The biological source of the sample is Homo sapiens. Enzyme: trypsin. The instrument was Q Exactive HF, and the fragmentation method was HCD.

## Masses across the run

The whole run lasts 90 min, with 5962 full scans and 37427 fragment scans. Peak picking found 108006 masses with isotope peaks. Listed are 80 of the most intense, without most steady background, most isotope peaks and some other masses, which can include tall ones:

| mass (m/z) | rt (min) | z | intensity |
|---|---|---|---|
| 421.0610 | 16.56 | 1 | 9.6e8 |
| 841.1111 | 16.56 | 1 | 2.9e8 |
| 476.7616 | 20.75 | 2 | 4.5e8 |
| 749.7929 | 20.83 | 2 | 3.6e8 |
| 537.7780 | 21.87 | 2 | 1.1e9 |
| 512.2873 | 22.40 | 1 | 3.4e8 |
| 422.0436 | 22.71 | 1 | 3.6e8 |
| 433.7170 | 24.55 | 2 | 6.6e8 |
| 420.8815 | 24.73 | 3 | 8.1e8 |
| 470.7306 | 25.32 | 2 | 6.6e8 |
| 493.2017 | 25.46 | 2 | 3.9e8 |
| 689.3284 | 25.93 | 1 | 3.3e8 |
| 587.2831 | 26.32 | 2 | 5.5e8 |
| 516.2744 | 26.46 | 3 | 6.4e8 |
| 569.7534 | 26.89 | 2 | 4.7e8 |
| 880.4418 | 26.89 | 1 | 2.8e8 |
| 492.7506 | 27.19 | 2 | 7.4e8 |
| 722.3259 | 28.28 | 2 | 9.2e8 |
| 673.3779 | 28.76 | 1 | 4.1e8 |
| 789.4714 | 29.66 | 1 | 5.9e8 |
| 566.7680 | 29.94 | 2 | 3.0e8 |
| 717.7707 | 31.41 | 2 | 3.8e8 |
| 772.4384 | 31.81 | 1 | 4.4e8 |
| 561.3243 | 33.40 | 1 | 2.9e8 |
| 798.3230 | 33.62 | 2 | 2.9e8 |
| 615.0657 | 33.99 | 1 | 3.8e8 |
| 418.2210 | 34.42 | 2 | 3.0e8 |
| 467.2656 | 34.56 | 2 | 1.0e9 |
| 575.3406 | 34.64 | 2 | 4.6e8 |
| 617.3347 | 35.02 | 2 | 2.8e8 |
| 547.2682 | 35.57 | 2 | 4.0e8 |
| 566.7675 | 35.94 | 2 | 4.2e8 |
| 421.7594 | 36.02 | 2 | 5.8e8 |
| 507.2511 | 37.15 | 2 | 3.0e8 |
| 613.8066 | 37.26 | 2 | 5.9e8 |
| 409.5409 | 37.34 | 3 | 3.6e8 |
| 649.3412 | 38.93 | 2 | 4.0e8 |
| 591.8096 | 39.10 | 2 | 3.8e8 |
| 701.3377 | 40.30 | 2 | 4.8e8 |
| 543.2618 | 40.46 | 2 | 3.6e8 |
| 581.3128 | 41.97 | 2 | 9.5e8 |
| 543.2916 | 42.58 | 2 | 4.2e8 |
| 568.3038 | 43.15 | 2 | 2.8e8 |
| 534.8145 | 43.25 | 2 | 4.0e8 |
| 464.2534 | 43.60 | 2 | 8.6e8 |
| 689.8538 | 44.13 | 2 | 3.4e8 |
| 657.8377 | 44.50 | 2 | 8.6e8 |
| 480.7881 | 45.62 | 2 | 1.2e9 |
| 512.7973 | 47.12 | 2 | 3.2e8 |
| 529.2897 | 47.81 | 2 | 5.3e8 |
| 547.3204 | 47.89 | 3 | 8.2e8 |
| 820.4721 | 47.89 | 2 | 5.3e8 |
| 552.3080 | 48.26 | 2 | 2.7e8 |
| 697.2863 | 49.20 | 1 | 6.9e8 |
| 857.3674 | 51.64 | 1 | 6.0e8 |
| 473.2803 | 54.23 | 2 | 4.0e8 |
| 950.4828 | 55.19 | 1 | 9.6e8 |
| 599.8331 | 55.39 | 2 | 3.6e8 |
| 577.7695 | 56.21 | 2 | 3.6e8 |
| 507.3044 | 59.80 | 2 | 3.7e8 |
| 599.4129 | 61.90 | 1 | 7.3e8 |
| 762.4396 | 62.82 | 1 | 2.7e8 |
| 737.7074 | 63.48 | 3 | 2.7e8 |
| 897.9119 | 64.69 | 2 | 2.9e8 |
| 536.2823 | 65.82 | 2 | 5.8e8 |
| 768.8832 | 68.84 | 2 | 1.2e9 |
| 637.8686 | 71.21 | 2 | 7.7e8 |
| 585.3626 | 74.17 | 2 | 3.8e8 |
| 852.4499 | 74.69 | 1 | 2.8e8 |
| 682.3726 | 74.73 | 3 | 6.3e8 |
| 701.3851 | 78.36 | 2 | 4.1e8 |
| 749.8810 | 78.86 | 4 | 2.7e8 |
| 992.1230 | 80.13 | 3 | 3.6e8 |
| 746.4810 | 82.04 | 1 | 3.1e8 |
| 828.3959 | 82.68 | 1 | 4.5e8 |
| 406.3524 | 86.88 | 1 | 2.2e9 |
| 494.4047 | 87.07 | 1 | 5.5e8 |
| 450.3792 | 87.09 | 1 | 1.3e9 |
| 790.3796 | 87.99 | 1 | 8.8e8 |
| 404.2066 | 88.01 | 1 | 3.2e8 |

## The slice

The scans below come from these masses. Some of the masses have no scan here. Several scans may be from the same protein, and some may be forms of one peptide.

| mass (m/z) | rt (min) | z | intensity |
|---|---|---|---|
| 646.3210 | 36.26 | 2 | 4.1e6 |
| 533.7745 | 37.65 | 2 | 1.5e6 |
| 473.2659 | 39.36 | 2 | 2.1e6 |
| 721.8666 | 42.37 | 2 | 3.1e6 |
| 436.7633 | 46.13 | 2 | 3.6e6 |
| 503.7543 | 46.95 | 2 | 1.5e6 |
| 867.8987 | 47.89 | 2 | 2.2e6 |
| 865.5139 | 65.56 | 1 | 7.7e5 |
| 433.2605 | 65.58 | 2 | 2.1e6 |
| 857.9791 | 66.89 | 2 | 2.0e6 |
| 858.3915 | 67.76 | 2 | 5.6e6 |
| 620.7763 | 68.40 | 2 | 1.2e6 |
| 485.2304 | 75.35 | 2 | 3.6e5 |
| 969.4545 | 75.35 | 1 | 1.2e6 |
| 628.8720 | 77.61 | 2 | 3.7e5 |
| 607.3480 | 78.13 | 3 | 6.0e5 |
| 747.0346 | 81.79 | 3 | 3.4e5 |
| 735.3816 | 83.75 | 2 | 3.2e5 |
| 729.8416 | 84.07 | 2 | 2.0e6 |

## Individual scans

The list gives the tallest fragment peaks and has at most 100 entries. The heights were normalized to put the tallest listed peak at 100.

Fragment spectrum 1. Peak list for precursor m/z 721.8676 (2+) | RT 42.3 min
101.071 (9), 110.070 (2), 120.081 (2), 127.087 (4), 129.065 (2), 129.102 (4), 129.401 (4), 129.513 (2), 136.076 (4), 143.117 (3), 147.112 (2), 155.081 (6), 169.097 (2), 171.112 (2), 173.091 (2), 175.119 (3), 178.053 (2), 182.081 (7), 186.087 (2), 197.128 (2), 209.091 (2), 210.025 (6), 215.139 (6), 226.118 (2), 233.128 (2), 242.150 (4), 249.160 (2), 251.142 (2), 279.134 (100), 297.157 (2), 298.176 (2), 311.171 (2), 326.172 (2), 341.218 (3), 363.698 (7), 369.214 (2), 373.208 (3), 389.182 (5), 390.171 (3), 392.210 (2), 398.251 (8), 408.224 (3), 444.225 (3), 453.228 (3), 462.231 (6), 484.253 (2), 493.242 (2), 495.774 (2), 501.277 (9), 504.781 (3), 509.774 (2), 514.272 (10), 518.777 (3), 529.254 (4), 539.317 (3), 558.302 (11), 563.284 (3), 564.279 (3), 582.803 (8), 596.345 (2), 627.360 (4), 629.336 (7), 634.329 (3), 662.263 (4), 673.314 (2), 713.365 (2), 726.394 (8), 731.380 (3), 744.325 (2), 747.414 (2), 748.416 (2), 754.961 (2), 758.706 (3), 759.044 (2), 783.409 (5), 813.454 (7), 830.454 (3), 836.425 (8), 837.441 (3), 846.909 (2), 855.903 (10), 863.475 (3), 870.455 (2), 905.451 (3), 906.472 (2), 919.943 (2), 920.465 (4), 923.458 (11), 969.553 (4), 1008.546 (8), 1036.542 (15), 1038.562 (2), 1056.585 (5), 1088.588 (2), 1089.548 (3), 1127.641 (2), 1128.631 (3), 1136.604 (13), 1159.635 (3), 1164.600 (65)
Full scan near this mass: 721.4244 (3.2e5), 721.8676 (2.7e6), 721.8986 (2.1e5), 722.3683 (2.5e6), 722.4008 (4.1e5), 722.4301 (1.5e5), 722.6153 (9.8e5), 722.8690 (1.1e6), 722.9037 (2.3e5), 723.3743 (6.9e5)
Peptide candidates:
1) IQRPPEDSIQPY (prob. 99%)
Ions assigned: 182.081 is y1; 279.134 is y2; 242.150 is b2; 398.251 is b3; 836.425 is b7; 923.458 is b8; 462.231 is b8²⁺; 1036.542 is b9; 518.777 is b9²⁺; 1164.600 is b10; 582.803 is b10²⁺; 389.182 is y3-H2O; 905.451 is b8-H2O; 453.228 is b8-H2O²⁺; 509.774 is b9-H2O²⁺; 1008.546 is a9; 1136.604 is a10; 226.118 is int QP; 101.071 is imm(Q); 136.076 is imm(Y)

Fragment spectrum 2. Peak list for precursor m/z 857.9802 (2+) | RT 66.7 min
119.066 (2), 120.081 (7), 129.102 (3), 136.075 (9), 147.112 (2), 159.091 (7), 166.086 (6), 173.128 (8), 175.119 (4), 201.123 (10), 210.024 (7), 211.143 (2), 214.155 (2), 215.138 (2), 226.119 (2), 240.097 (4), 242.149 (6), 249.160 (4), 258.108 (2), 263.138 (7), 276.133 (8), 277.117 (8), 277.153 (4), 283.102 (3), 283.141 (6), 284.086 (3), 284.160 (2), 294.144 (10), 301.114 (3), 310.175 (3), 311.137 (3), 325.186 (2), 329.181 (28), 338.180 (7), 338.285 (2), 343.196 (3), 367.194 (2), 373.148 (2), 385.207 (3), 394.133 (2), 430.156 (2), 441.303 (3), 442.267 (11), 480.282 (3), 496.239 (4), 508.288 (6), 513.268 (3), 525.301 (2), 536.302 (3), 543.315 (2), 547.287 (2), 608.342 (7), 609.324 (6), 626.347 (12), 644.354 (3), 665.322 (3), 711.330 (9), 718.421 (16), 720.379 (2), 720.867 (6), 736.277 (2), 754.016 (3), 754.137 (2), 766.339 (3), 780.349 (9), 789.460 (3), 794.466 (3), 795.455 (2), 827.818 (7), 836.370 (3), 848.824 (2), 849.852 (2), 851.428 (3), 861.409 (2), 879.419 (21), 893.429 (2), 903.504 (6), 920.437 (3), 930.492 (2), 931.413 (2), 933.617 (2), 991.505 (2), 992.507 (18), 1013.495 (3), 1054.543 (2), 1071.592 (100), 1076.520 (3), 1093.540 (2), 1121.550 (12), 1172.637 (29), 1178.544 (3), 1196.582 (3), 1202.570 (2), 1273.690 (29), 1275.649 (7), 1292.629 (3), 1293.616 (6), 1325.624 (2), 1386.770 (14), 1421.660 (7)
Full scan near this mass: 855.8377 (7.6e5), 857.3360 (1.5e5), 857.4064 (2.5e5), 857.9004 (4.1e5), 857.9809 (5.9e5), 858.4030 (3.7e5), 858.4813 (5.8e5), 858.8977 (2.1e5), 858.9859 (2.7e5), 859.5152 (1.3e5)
Peptide candidates:
1) SLQLTTPANAPIGLYR (prob. 99%)
Ions assigned: 175.119 is y1; 338.180 is y2; 508.288 is y4; 718.421 is y6; 789.460 is y7; 903.504 is y8; 1071.592 is y10; 536.302 is y10²⁺; 1172.637 is y11; 1273.690 is y12; 1386.770 is y13; 201.123 is b2; 329.181 is b3; 442.267 is b4; 543.315 is b5; 644.354 is b6; 525.301 is b5-H2O; 626.347 is b6-H2O; 173.128 is a2; 211.143 is int PI; 214.155 is int LQ-CO; 215.138 is int LT; 242.149 is int LQ; 249.160 is int LY-CO; 277.153 is int LY; 283.141 is int PAN; 325.186 is int QLT-H2O; 343.196 is int QLT; 136.075 is imm(Y)

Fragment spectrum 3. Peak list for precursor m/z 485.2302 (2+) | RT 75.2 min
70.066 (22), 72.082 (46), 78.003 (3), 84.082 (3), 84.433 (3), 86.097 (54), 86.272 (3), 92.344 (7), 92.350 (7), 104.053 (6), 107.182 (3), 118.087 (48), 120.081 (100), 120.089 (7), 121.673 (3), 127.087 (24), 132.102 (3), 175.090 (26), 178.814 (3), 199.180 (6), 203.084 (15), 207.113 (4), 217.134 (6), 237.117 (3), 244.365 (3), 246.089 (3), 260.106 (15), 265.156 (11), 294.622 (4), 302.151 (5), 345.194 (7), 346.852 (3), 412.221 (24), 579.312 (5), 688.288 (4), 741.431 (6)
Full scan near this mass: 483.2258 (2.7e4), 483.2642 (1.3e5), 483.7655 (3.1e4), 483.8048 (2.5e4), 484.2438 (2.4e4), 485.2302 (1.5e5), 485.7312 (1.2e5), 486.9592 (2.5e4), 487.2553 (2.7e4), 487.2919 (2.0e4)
Peptide candidates:
1) AMGIMNSFV (prob. 95%)
Ions assigned: 118.087 is y1; 265.156 is y2; 203.084 is b2; 260.106 is b3; 688.288 is b7-NH3; 175.090 is a2; 246.089 is int MN; 302.151 is int MGI; 72.082 is imm(V); 86.097 is imm(L/I); 104.053 is imm(M); 120.081 is imm(F)

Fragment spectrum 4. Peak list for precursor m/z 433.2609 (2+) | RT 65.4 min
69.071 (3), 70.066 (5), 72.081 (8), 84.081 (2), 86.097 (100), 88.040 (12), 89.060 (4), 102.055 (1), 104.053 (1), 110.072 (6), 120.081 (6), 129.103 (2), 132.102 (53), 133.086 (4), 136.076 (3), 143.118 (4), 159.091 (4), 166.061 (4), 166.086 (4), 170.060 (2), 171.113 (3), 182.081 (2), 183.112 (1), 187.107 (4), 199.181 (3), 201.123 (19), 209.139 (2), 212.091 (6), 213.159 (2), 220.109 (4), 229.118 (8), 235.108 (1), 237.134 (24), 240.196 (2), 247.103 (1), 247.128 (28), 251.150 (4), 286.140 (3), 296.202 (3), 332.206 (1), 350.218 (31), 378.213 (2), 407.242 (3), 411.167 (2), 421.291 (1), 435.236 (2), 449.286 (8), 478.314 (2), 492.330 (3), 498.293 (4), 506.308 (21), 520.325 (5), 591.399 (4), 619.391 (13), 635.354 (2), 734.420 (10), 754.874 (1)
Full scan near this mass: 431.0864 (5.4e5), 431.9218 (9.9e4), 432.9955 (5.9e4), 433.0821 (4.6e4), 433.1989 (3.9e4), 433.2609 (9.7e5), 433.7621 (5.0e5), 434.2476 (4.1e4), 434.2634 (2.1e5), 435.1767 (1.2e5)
Peptide candidates:
1) VHLVGIDI (prob. 99%)
Ions assigned: 132.102 is y1; 247.128 is y2; 237.134 is b2; 350.218 is b3; 449.286 is b4; 506.308 is b5; 619.391 is b6; 734.420 is b7; 229.118 is y2-H2O; 498.293 is y5-H2O; 332.206 is b3-H2O; 209.139 is a2; 421.291 is a4; 478.314 is a5; 591.399 is a6; 143.118 is int GI-CO; 171.113 is int GI; 213.159 is int LV; 251.150 is int HL; 286.140 is int GID; 407.242 is int HLVG; 72.081 is imm(V); 86.097 is imm(L/I); 88.040 is imm(D); 110.072 is imm(H)

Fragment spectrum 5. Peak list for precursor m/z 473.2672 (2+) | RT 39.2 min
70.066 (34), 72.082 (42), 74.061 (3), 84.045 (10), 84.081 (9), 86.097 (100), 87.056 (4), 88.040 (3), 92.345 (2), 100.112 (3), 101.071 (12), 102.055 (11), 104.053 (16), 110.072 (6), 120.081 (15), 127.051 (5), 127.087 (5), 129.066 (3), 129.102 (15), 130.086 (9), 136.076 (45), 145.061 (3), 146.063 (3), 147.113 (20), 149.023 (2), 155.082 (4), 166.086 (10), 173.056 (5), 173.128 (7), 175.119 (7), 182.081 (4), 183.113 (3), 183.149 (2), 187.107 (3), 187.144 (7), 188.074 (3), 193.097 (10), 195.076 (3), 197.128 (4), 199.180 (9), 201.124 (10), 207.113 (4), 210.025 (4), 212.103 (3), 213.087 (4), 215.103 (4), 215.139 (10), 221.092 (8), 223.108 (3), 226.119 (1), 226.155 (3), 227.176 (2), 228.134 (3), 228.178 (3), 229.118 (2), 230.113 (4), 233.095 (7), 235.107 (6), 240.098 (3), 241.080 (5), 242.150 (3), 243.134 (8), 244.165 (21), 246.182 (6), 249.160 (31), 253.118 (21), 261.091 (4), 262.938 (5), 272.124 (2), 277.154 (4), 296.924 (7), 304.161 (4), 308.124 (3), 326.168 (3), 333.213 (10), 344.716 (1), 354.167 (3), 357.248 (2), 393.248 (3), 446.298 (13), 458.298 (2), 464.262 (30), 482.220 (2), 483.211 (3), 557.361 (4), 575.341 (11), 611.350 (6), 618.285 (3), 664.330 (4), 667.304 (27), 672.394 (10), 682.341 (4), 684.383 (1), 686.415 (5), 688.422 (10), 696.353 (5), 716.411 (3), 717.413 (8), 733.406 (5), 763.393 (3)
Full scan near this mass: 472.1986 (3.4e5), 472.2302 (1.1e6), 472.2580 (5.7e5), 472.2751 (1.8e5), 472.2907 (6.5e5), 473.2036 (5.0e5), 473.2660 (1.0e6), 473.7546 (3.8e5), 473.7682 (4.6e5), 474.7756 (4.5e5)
Peptide candidates:
1) QELELSVK (prob. 95%)
Ions assigned: 147.113 is y1; 246.182 is y2; 333.213 is y3; 446.298 is y4; 575.341 is y5; 688.422 is y6; 344.716 is y6²⁺; 129.102 is y1-H2O; 130.086 is y1-NH3; 215.139 is y4-NH3²⁺; 240.098 is b2-H2O; 241.080 is b2-NH3; 354.167 is b3-NH3; 482.220 is b4-H2O; 483.211 is b4-NH3; 682.341 is b6-H2O; 101.071 is a1; 230.113 is a2; 464.262 is parent-H2O²⁺; 72.082 is imm(V); 84.045 is imm(E-H2O); 84.081 is imm(K-NH3); 86.097 is imm(L/I); 102.055 is imm(E)

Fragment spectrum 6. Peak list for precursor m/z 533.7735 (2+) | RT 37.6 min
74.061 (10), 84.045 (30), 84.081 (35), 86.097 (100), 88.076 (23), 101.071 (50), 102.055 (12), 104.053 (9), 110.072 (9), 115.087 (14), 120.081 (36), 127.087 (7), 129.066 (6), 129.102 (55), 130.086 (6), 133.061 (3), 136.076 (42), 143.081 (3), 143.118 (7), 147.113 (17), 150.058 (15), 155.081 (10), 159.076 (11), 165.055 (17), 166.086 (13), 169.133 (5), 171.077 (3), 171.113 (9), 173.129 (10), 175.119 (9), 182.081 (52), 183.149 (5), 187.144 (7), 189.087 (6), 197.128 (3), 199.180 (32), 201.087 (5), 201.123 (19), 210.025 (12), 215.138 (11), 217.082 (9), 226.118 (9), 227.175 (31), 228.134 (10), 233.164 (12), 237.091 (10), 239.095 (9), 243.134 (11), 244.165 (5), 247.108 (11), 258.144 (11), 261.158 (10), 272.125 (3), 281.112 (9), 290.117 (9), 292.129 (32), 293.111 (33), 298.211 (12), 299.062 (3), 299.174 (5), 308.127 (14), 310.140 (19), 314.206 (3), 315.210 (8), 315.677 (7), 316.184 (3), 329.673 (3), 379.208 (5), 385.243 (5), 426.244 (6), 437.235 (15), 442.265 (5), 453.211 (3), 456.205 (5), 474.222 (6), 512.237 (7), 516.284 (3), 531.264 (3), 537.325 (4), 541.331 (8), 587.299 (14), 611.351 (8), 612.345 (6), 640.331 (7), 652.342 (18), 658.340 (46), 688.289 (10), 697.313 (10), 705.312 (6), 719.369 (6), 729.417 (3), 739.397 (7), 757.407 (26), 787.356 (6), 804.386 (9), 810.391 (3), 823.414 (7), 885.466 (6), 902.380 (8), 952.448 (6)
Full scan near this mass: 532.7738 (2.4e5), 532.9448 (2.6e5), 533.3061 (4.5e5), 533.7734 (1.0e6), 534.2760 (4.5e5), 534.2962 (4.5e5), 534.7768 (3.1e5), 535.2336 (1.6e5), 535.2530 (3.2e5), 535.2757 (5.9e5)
Peptide candidates:
1) TDKELAVQY (prob. 99%)
Ions assigned: 182.081 is y1; 310.140 is y2; 217.082 is b2; 474.222 is b4; 587.299 is b5; 658.340 is b6; 329.673 is b6²⁺; 757.407 is b7; 379.208 is b7²⁺; 885.466 is b8; 292.129 is y2-H2O; 293.111 is y2-NH3; 456.205 is b4-H2O; 640.331 is b6-H2O; 739.397 is b7-H2O; 74.061 is a1; 189.087 is a2; 729.417 is a7; 442.265 is int KELA; 84.045 is imm(E-H2O); 84.081 is imm(K-NH3); 86.097 is imm(L/I); 101.071 is imm(Q); 102.055 is imm(E); 136.076 is imm(Y)

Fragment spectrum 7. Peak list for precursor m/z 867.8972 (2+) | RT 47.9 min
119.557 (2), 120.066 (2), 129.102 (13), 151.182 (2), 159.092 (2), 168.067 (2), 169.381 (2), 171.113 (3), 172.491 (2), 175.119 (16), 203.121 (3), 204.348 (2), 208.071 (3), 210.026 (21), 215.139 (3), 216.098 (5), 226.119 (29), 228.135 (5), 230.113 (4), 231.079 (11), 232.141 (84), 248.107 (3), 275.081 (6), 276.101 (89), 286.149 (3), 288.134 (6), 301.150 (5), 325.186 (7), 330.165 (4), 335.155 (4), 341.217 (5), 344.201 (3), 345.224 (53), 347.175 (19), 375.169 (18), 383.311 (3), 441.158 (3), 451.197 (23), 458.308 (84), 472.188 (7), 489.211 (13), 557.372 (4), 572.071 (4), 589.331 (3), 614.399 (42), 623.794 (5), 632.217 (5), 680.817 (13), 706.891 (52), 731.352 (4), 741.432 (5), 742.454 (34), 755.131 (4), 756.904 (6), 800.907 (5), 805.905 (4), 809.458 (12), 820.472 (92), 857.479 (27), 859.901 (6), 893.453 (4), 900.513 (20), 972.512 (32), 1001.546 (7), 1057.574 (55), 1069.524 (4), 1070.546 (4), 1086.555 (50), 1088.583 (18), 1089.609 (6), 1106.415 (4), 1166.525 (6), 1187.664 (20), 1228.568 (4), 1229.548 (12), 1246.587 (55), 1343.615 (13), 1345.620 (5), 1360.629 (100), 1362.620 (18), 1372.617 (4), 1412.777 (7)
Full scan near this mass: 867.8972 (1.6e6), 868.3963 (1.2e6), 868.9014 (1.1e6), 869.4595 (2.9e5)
Peptide candidates:
1) SGMVNC[+57.0215]NDDQGVLLGR (prob. 99%)
Ions assigned: 175.119 is y1; 232.141 is y2; 345.224 is y3; 458.308 is y4; 557.372 is y5; 614.399 is y6; 742.454 is y7; 857.479 is y8; 972.512 is y9; 1086.555 is y10; 1246.587 is y11; 623.794 is y11²⁺; 1360.629 is y12; 680.817 is y12²⁺; 276.101 is b3; 375.169 is b4; 489.211 is b5; 1069.524 is y10-NH3; 1228.568 is y11-H2O; 1229.548 is y11-NH3; 1343.615 is y12-NH3; 472.188 is b5-NH3; 632.217 is b6-NH3; 248.107 is a3; 347.175 is a4; 171.113 is int LG; 275.081 is int NC[+57.0215]

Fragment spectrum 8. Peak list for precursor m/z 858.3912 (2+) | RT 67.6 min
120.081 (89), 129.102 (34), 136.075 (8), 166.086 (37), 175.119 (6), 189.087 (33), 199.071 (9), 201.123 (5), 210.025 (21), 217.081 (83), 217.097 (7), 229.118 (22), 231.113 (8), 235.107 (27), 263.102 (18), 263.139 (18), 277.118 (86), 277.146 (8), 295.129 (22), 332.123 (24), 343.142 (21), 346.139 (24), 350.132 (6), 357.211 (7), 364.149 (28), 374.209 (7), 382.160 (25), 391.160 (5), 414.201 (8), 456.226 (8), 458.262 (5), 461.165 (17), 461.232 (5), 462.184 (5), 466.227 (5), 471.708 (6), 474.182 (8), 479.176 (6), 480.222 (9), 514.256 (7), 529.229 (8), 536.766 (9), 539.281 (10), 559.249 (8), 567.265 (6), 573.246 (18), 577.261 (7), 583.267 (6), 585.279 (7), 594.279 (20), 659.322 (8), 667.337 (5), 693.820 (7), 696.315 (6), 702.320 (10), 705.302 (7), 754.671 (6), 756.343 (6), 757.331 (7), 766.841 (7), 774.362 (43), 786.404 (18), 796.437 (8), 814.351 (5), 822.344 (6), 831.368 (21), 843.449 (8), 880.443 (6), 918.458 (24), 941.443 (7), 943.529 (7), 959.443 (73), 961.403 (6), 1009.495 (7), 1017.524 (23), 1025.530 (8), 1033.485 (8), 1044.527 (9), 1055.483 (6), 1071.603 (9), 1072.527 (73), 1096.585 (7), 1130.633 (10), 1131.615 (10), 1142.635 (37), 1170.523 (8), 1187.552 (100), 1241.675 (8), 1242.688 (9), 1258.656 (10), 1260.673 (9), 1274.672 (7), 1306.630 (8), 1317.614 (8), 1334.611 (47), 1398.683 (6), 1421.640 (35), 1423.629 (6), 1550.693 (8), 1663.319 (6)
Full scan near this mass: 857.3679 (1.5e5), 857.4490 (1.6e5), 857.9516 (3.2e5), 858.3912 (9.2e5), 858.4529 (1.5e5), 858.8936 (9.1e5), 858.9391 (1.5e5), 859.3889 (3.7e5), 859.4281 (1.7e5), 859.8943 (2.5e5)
Peptide candidates:
1) KLDTNSDGQLDFSEF (prob. 99%)
Ions assigned: 166.086 is y1; 295.129 is y2; 382.160 is y3; 529.229 is y4; 757.331 is y6; 357.211 is b3; 458.262 is b4; 774.362 is b7; 959.443 is b9; 480.222 is b9²⁺; 1072.527 is b10; 536.766 is b10²⁺; 1187.552 is b11; 594.279 is b11²⁺; 1334.611 is b12; 1421.640 is b13; 1550.693 is b14; 277.118 is y2-H2O; 364.149 is y3-H2O; 756.343 is b7-H2O; 814.351 is b8-NH3; 471.708 is b9-NH3²⁺; 1170.523 is b11-NH3; 585.279 is b11-H2O²⁺; 702.320 is b13-H2O²⁺; 766.841 is b14-H2O²⁺; 1044.527 is a10; 1306.630 is a12; 189.087 is int DT-CO; 199.071 is int DT-H2O; 201.123 is int LD-CO; 217.081 is int DT; 217.097 is int FS-H2O; 229.118 is int LD; 235.107 is int FS; 263.102 is int DF; 332.123 is int DFS-H2O; 350.132 is int DFS; 414.201 is int DGQL; 479.176 is int DFSE; 120.081 is imm(F)

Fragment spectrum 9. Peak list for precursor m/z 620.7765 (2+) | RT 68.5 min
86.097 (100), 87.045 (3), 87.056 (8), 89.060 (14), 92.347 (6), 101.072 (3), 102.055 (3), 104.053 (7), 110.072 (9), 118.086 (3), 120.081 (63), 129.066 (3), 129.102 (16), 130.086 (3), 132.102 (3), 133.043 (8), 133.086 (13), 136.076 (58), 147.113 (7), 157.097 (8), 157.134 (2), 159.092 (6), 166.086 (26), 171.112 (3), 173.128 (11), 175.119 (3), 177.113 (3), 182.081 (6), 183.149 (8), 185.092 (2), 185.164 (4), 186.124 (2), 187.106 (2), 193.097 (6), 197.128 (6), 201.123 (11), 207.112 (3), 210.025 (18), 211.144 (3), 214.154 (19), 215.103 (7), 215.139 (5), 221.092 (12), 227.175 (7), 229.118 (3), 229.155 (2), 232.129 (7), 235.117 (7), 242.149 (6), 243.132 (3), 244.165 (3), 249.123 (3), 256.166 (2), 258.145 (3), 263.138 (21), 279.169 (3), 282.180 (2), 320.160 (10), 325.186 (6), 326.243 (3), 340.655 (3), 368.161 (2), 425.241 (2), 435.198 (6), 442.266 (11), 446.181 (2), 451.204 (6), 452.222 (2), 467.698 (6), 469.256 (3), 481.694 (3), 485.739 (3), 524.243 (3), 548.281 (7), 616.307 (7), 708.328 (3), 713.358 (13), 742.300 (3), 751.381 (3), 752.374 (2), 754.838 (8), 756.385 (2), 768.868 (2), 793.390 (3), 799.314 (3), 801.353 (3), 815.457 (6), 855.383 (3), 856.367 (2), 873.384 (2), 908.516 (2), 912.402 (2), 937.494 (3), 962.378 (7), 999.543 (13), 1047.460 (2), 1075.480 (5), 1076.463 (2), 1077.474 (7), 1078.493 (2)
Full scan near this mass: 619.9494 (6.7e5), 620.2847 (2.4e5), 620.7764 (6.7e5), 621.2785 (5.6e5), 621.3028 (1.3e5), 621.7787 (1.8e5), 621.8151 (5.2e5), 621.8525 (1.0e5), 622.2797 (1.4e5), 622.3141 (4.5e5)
Peptide candidates:
1) YGFC[+57.0215]PHEALF (prob. 90%)
Ions assigned: 166.086 is y1; 279.169 is y2; 616.307 is y5; 713.358 is y6; 873.384 is y7; 1077.474 is y9; 221.092 is b2; 368.161 is b3; 446.181 is b7²⁺; 962.378 is b8; 481.694 is b8²⁺; 1075.480 is b9; 855.383 is y7-H2O; 193.097 is a2; 235.117 is int PH; 435.198 is int PHEA; 548.281 is int PHEAL; 86.097 is imm(L/I); 102.055 is imm(E); 110.072 is imm(H); 120.081 is imm(F); 133.043 is imm(C(cam)); 136.076 is imm(Y)

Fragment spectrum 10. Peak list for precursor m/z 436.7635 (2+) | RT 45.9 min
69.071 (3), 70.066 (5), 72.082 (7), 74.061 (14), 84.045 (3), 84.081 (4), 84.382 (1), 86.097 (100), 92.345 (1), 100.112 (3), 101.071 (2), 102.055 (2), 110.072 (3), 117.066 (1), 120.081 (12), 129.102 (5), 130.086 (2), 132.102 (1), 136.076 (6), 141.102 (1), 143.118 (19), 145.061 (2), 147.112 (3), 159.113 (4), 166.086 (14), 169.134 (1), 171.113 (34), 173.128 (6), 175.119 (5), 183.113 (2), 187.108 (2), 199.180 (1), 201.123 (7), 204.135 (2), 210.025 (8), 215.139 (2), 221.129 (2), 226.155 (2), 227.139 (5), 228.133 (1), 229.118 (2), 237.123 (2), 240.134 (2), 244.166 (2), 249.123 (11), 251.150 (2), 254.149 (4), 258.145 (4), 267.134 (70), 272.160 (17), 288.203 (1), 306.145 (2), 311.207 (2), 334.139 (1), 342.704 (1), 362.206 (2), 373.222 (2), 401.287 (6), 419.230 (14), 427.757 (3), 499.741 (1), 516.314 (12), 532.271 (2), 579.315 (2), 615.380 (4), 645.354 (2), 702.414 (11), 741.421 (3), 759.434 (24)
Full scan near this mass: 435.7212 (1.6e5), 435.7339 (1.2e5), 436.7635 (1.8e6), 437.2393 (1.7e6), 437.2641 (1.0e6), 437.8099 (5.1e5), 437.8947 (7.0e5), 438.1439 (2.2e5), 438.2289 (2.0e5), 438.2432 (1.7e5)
Peptide candidates:
1) IGSVDILR (prob. 99%)
Ions assigned: 175.119 is y1; 288.203 is y2; 401.287 is y3; 516.314 is y4; 615.380 is y5; 702.414 is y6; 759.434 is y7; 171.113 is b2; 258.145 is b3; 342.704 is y6-H2O²⁺; 741.421 is y7-H2O; 240.134 is b3-H2O; 143.118 is a2; 427.757 is parent-H2O²⁺; 117.066 is int GS-CO; 145.061 is int GS; 159.113 is int SV-CO; 187.108 is int SV; 201.123 is int DI-CO; 229.118 is int DI; 72.082 is imm(V); 86.097 is imm(L/I)

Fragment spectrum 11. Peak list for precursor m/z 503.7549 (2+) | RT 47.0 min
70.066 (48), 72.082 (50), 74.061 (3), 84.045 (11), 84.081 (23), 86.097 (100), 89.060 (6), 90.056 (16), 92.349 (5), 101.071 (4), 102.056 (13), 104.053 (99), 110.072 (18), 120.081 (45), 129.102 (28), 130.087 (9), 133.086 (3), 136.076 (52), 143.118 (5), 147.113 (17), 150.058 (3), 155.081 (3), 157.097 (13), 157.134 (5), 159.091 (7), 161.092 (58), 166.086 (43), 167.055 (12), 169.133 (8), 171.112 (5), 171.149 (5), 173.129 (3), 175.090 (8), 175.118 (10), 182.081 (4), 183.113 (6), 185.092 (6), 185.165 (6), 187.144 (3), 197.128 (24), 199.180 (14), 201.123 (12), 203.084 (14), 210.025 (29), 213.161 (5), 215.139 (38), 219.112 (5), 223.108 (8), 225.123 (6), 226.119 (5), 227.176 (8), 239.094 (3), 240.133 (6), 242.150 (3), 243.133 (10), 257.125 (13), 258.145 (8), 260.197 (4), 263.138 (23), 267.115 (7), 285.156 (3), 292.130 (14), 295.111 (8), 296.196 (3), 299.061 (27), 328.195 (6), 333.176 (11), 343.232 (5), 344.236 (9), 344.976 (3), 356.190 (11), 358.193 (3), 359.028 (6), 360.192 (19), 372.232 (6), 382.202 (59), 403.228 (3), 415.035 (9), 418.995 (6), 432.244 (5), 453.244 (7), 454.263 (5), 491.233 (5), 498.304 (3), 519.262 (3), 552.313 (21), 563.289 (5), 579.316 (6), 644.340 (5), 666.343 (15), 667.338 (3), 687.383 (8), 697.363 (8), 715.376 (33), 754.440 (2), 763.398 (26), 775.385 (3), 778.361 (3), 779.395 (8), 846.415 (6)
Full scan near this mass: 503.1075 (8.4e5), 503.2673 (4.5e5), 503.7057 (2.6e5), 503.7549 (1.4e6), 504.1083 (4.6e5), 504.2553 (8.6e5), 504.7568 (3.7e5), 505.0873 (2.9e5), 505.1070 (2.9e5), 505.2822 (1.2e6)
Peptide candidates: no reliable match

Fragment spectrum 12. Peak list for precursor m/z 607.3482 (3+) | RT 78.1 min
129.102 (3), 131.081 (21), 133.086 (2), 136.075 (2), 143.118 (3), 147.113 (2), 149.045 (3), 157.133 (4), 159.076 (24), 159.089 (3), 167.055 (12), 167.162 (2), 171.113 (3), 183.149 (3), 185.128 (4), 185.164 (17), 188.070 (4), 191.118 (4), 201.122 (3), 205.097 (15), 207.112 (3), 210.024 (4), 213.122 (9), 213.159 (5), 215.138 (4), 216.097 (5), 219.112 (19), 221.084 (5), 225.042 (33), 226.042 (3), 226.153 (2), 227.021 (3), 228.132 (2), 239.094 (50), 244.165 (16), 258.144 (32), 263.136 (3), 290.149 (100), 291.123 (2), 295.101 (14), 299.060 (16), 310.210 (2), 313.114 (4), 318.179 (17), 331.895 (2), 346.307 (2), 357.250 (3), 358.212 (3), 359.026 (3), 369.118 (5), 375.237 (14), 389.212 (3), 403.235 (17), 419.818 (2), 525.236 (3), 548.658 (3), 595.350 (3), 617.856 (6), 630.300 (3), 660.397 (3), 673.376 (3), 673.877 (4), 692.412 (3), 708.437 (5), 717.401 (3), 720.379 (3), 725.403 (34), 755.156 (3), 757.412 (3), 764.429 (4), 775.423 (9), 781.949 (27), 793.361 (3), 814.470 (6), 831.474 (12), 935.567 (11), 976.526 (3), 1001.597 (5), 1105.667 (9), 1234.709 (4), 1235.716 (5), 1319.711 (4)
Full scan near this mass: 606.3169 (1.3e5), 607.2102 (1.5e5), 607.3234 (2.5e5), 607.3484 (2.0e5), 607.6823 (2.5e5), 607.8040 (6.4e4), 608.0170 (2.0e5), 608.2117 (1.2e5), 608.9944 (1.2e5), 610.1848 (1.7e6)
Peptide candidates:
1) SAVLSQEGINILTHLPK (prob. 99%)
Ions assigned: 147.113 is y1; 244.165 is y2; 357.250 is y3; 595.350 is y5; 708.437 is y6; 935.567 is y8; 1105.667 is y10; 1234.709 is y11; 617.856 is y11²⁺; 725.403 is y13²⁺; 781.949 is y14²⁺; 831.474 is y15²⁺; 159.076 is b2; 258.144 is b3; 129.102 is y1-H2O; 226.153 is y2-H2O; 673.376 is y12-NH3²⁺; 131.081 is a2; 673.877 is y12-NH3²⁺ M+1; 1235.716 is y11 M+1

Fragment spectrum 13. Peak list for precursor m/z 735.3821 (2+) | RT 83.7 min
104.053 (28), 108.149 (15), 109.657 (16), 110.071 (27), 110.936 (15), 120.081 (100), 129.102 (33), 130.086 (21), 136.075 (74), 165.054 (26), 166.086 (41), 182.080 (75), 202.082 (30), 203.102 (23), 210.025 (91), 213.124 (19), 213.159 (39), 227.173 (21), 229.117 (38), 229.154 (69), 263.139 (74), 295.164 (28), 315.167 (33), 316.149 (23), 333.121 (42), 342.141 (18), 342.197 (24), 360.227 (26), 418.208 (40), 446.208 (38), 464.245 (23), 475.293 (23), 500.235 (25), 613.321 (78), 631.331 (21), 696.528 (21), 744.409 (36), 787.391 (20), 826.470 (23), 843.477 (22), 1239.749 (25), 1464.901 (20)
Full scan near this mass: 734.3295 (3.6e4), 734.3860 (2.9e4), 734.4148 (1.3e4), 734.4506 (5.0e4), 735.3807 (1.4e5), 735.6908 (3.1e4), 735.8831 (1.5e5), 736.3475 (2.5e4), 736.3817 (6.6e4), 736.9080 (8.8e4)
Peptide candidates:
1) TTSDLLLVMSNLY (prob. 99%)
Ions assigned: 182.080 is y1; 295.164 is y2; 203.102 is b2; 631.331 is b6; 744.409 is b7; 843.477 is b8; 500.235 is b5-H2O; 613.321 is b6-H2O; 315.167 is int SNL; 316.149 is int SDL; 333.121 is int MSN; 104.053 is imm(M); 136.075 is imm(Y)

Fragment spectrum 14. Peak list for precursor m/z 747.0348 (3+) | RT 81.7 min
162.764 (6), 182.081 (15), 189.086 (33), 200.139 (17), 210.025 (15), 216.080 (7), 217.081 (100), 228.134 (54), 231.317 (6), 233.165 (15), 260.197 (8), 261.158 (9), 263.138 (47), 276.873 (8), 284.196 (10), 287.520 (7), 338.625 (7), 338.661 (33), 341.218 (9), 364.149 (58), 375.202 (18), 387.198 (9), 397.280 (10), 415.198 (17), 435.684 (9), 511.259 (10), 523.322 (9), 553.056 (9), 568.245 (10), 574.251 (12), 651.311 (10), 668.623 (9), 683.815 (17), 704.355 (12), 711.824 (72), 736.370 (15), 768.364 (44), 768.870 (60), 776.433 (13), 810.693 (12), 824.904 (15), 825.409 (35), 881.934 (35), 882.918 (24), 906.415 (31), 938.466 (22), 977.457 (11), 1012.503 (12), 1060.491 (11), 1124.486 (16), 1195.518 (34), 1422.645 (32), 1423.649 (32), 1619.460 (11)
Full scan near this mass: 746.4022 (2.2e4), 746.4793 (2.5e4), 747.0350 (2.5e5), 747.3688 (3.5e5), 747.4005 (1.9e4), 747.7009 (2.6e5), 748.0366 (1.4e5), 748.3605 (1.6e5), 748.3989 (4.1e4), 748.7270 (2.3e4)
Peptide candidates:
1) SEFLNLIGGLAM[+15.9949]AC[+57.0215]HDSFLK (prob. 99%)
Ions assigned: 260.197 is y2; 906.415 is y7; 977.457 is y8; 1124.486 is y9; 1195.518 is y10; 1422.645 is y13; 711.824 is y13²⁺; 768.364 is y14²⁺; 824.904 is y15²⁺; 881.934 is y16²⁺; 938.466 is y17²⁺; 217.081 is b2; 364.149 is b3; 704.355 is b6; 736.370 is y14-CH4SO²⁺; 574.251 is b5-NH3; 189.086 is a2; 200.139 is int LN-CO; 228.134 is int LN; 233.165 is int FL-CO; 261.158 is int FL; 284.196 is int LIG; 341.218 is int LNL; 375.202 is int FLN; 768.870 is y14²⁺ M+1; 1423.649 is y13 M+1

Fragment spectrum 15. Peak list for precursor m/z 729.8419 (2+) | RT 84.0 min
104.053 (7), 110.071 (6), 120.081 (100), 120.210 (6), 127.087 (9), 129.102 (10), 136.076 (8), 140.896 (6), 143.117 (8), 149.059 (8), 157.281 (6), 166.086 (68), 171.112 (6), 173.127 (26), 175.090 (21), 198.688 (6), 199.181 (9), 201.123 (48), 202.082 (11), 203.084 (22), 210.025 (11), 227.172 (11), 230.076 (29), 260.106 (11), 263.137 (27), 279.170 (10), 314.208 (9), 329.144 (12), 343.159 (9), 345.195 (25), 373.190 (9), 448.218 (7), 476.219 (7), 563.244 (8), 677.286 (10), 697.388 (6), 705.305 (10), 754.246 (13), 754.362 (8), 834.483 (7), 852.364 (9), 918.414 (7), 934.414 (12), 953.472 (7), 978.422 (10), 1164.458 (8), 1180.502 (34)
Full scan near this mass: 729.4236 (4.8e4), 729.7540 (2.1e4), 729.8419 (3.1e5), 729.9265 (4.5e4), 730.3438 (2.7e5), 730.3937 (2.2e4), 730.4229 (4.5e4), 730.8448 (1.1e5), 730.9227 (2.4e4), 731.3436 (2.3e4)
Peptide candidates:
1) AMGIMNSFVNDIF (prob. 99%)
Ions assigned: 166.086 is y1; 279.170 is y2; 203.084 is b2; 260.106 is b3; 373.190 is b4; 705.305 is b7; 852.364 is b8; 1180.502 is b11; 934.414 is b9-NH3; 175.090 is a2; 345.195 is a4; 143.117 is int GI-CO; 171.112 is int GI; 202.082 is int NS; 230.076 is int ND; 329.144 is int VND; 343.159 is int NDI; 448.218 is int NSFV; 104.053 is imm(M); 120.081 is imm(F)

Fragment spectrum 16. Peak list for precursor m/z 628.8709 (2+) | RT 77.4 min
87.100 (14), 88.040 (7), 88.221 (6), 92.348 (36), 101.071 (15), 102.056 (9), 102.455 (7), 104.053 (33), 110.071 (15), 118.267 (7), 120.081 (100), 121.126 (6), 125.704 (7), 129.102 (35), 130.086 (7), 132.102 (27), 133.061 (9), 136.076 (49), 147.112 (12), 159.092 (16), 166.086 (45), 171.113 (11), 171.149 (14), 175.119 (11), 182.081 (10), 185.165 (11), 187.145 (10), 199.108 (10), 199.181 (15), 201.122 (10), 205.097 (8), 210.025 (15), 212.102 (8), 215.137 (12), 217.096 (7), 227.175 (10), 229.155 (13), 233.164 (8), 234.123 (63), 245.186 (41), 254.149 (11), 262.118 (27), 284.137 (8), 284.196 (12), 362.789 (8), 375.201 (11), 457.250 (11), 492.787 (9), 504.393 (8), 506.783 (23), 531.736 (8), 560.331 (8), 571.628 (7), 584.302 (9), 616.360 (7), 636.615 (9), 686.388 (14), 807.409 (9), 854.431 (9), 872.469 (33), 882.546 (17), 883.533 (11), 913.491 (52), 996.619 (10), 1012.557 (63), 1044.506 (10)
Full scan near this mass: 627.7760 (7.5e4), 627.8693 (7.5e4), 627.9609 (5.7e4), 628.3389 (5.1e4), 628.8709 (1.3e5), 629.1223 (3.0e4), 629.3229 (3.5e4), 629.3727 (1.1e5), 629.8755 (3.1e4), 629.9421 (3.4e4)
Peptide candidates:
1) NFLGRPVEVLL (prob. 95%)
Ions assigned: 132.102 is y1; 245.186 is y2; 882.546 is y8; 262.118 is b2; 375.201 is b3; 913.491 is b8; 457.250 is b8²⁺; 1012.557 is b9; 506.783 is b9²⁺; 227.175 is y2-H2O; 234.123 is a2; 102.056 is imm(E); 120.081 is imm(F)

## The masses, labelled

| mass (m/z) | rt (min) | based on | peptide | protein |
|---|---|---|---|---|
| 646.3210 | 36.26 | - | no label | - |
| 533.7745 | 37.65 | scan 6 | TDKELAVQY | MMP2 |
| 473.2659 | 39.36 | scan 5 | QELELSVK | UGP2 |
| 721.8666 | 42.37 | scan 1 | IQRPPEDSIQPY | UGP2 |
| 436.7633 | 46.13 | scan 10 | IGSVDILR | TGM2 |
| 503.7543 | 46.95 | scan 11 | no label | - |
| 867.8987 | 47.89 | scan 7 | SGMVNC[+57.0215]NDDQGVLLGR | TGM2 |
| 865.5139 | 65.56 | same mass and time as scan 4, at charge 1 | VHLVGIDI | EIF5A (or a close relative) |
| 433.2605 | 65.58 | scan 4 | VHLVGIDI | EIF5A (or a close relative) |
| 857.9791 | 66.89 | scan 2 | SLQLTTPANAPIGLYR | TGM2 |
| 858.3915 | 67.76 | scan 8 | KLDTNSDGQLDFSEF | S100A11 |
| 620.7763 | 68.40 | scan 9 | YGFC[+57.0215]PHEALF | MMP2 |
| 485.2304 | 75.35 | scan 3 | AMGIMNSFV | H2BC5 (or a close relative) |
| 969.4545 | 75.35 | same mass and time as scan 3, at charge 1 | AMGIMNSFV | H2BC5 (or a close relative) |
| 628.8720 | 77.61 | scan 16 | NFLGRPVEVLL | C5 |
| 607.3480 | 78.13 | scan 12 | SAVLSQEGINILTHLPK | C5 |
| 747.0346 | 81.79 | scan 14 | SEFLNLIGGLAM[+15.9949]AC[+57.0215]HDSFLK | S100A11 |
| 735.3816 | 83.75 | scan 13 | TTSDLLLVMSNLY | UGP2 |
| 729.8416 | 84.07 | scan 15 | AMGIMNSFVNDIF | H2BC5 (or a close relative) |

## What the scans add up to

- Scans 1, 5 and 13: 3 peptides of UTP--glucose-1-phosphate uridylyltransferase (UGP2, Q16851). These scans cover residues 26-33, 78-89 and 397-409 of its 508 residues.
- Scans 2, 7 and 10: 3 peptides of Protein-glutamine gamma-glutamyltransferase 2 (TGM2, P21980). These scans cover residues 101-116, 225-240 and 255-262 of its 687 residues.
- Scans 3 and 15: 2 peptides of Histone H2B type 1-D (H2BC5, P58876). These scans cover residues 59-71 of its 126 residues. Each could also come from a close relative.
- Scans 6 and 9: 2 peptides of 72 kDa type IV collagenase (MMP2, P08253). These scans cover residues 45-53 and 271-280 of its 660 residues.
- Scans 8 and 14: 2 peptides of Protein S100-A11 (S100A11, P31949). These scans cover residues 66-97 of its 105 residues.
- Scans 12 and 16: 2 peptides of Complement C5 (C5, P01031). These scans cover residues 989-1005 and 1332-1342 of its 1676 residues.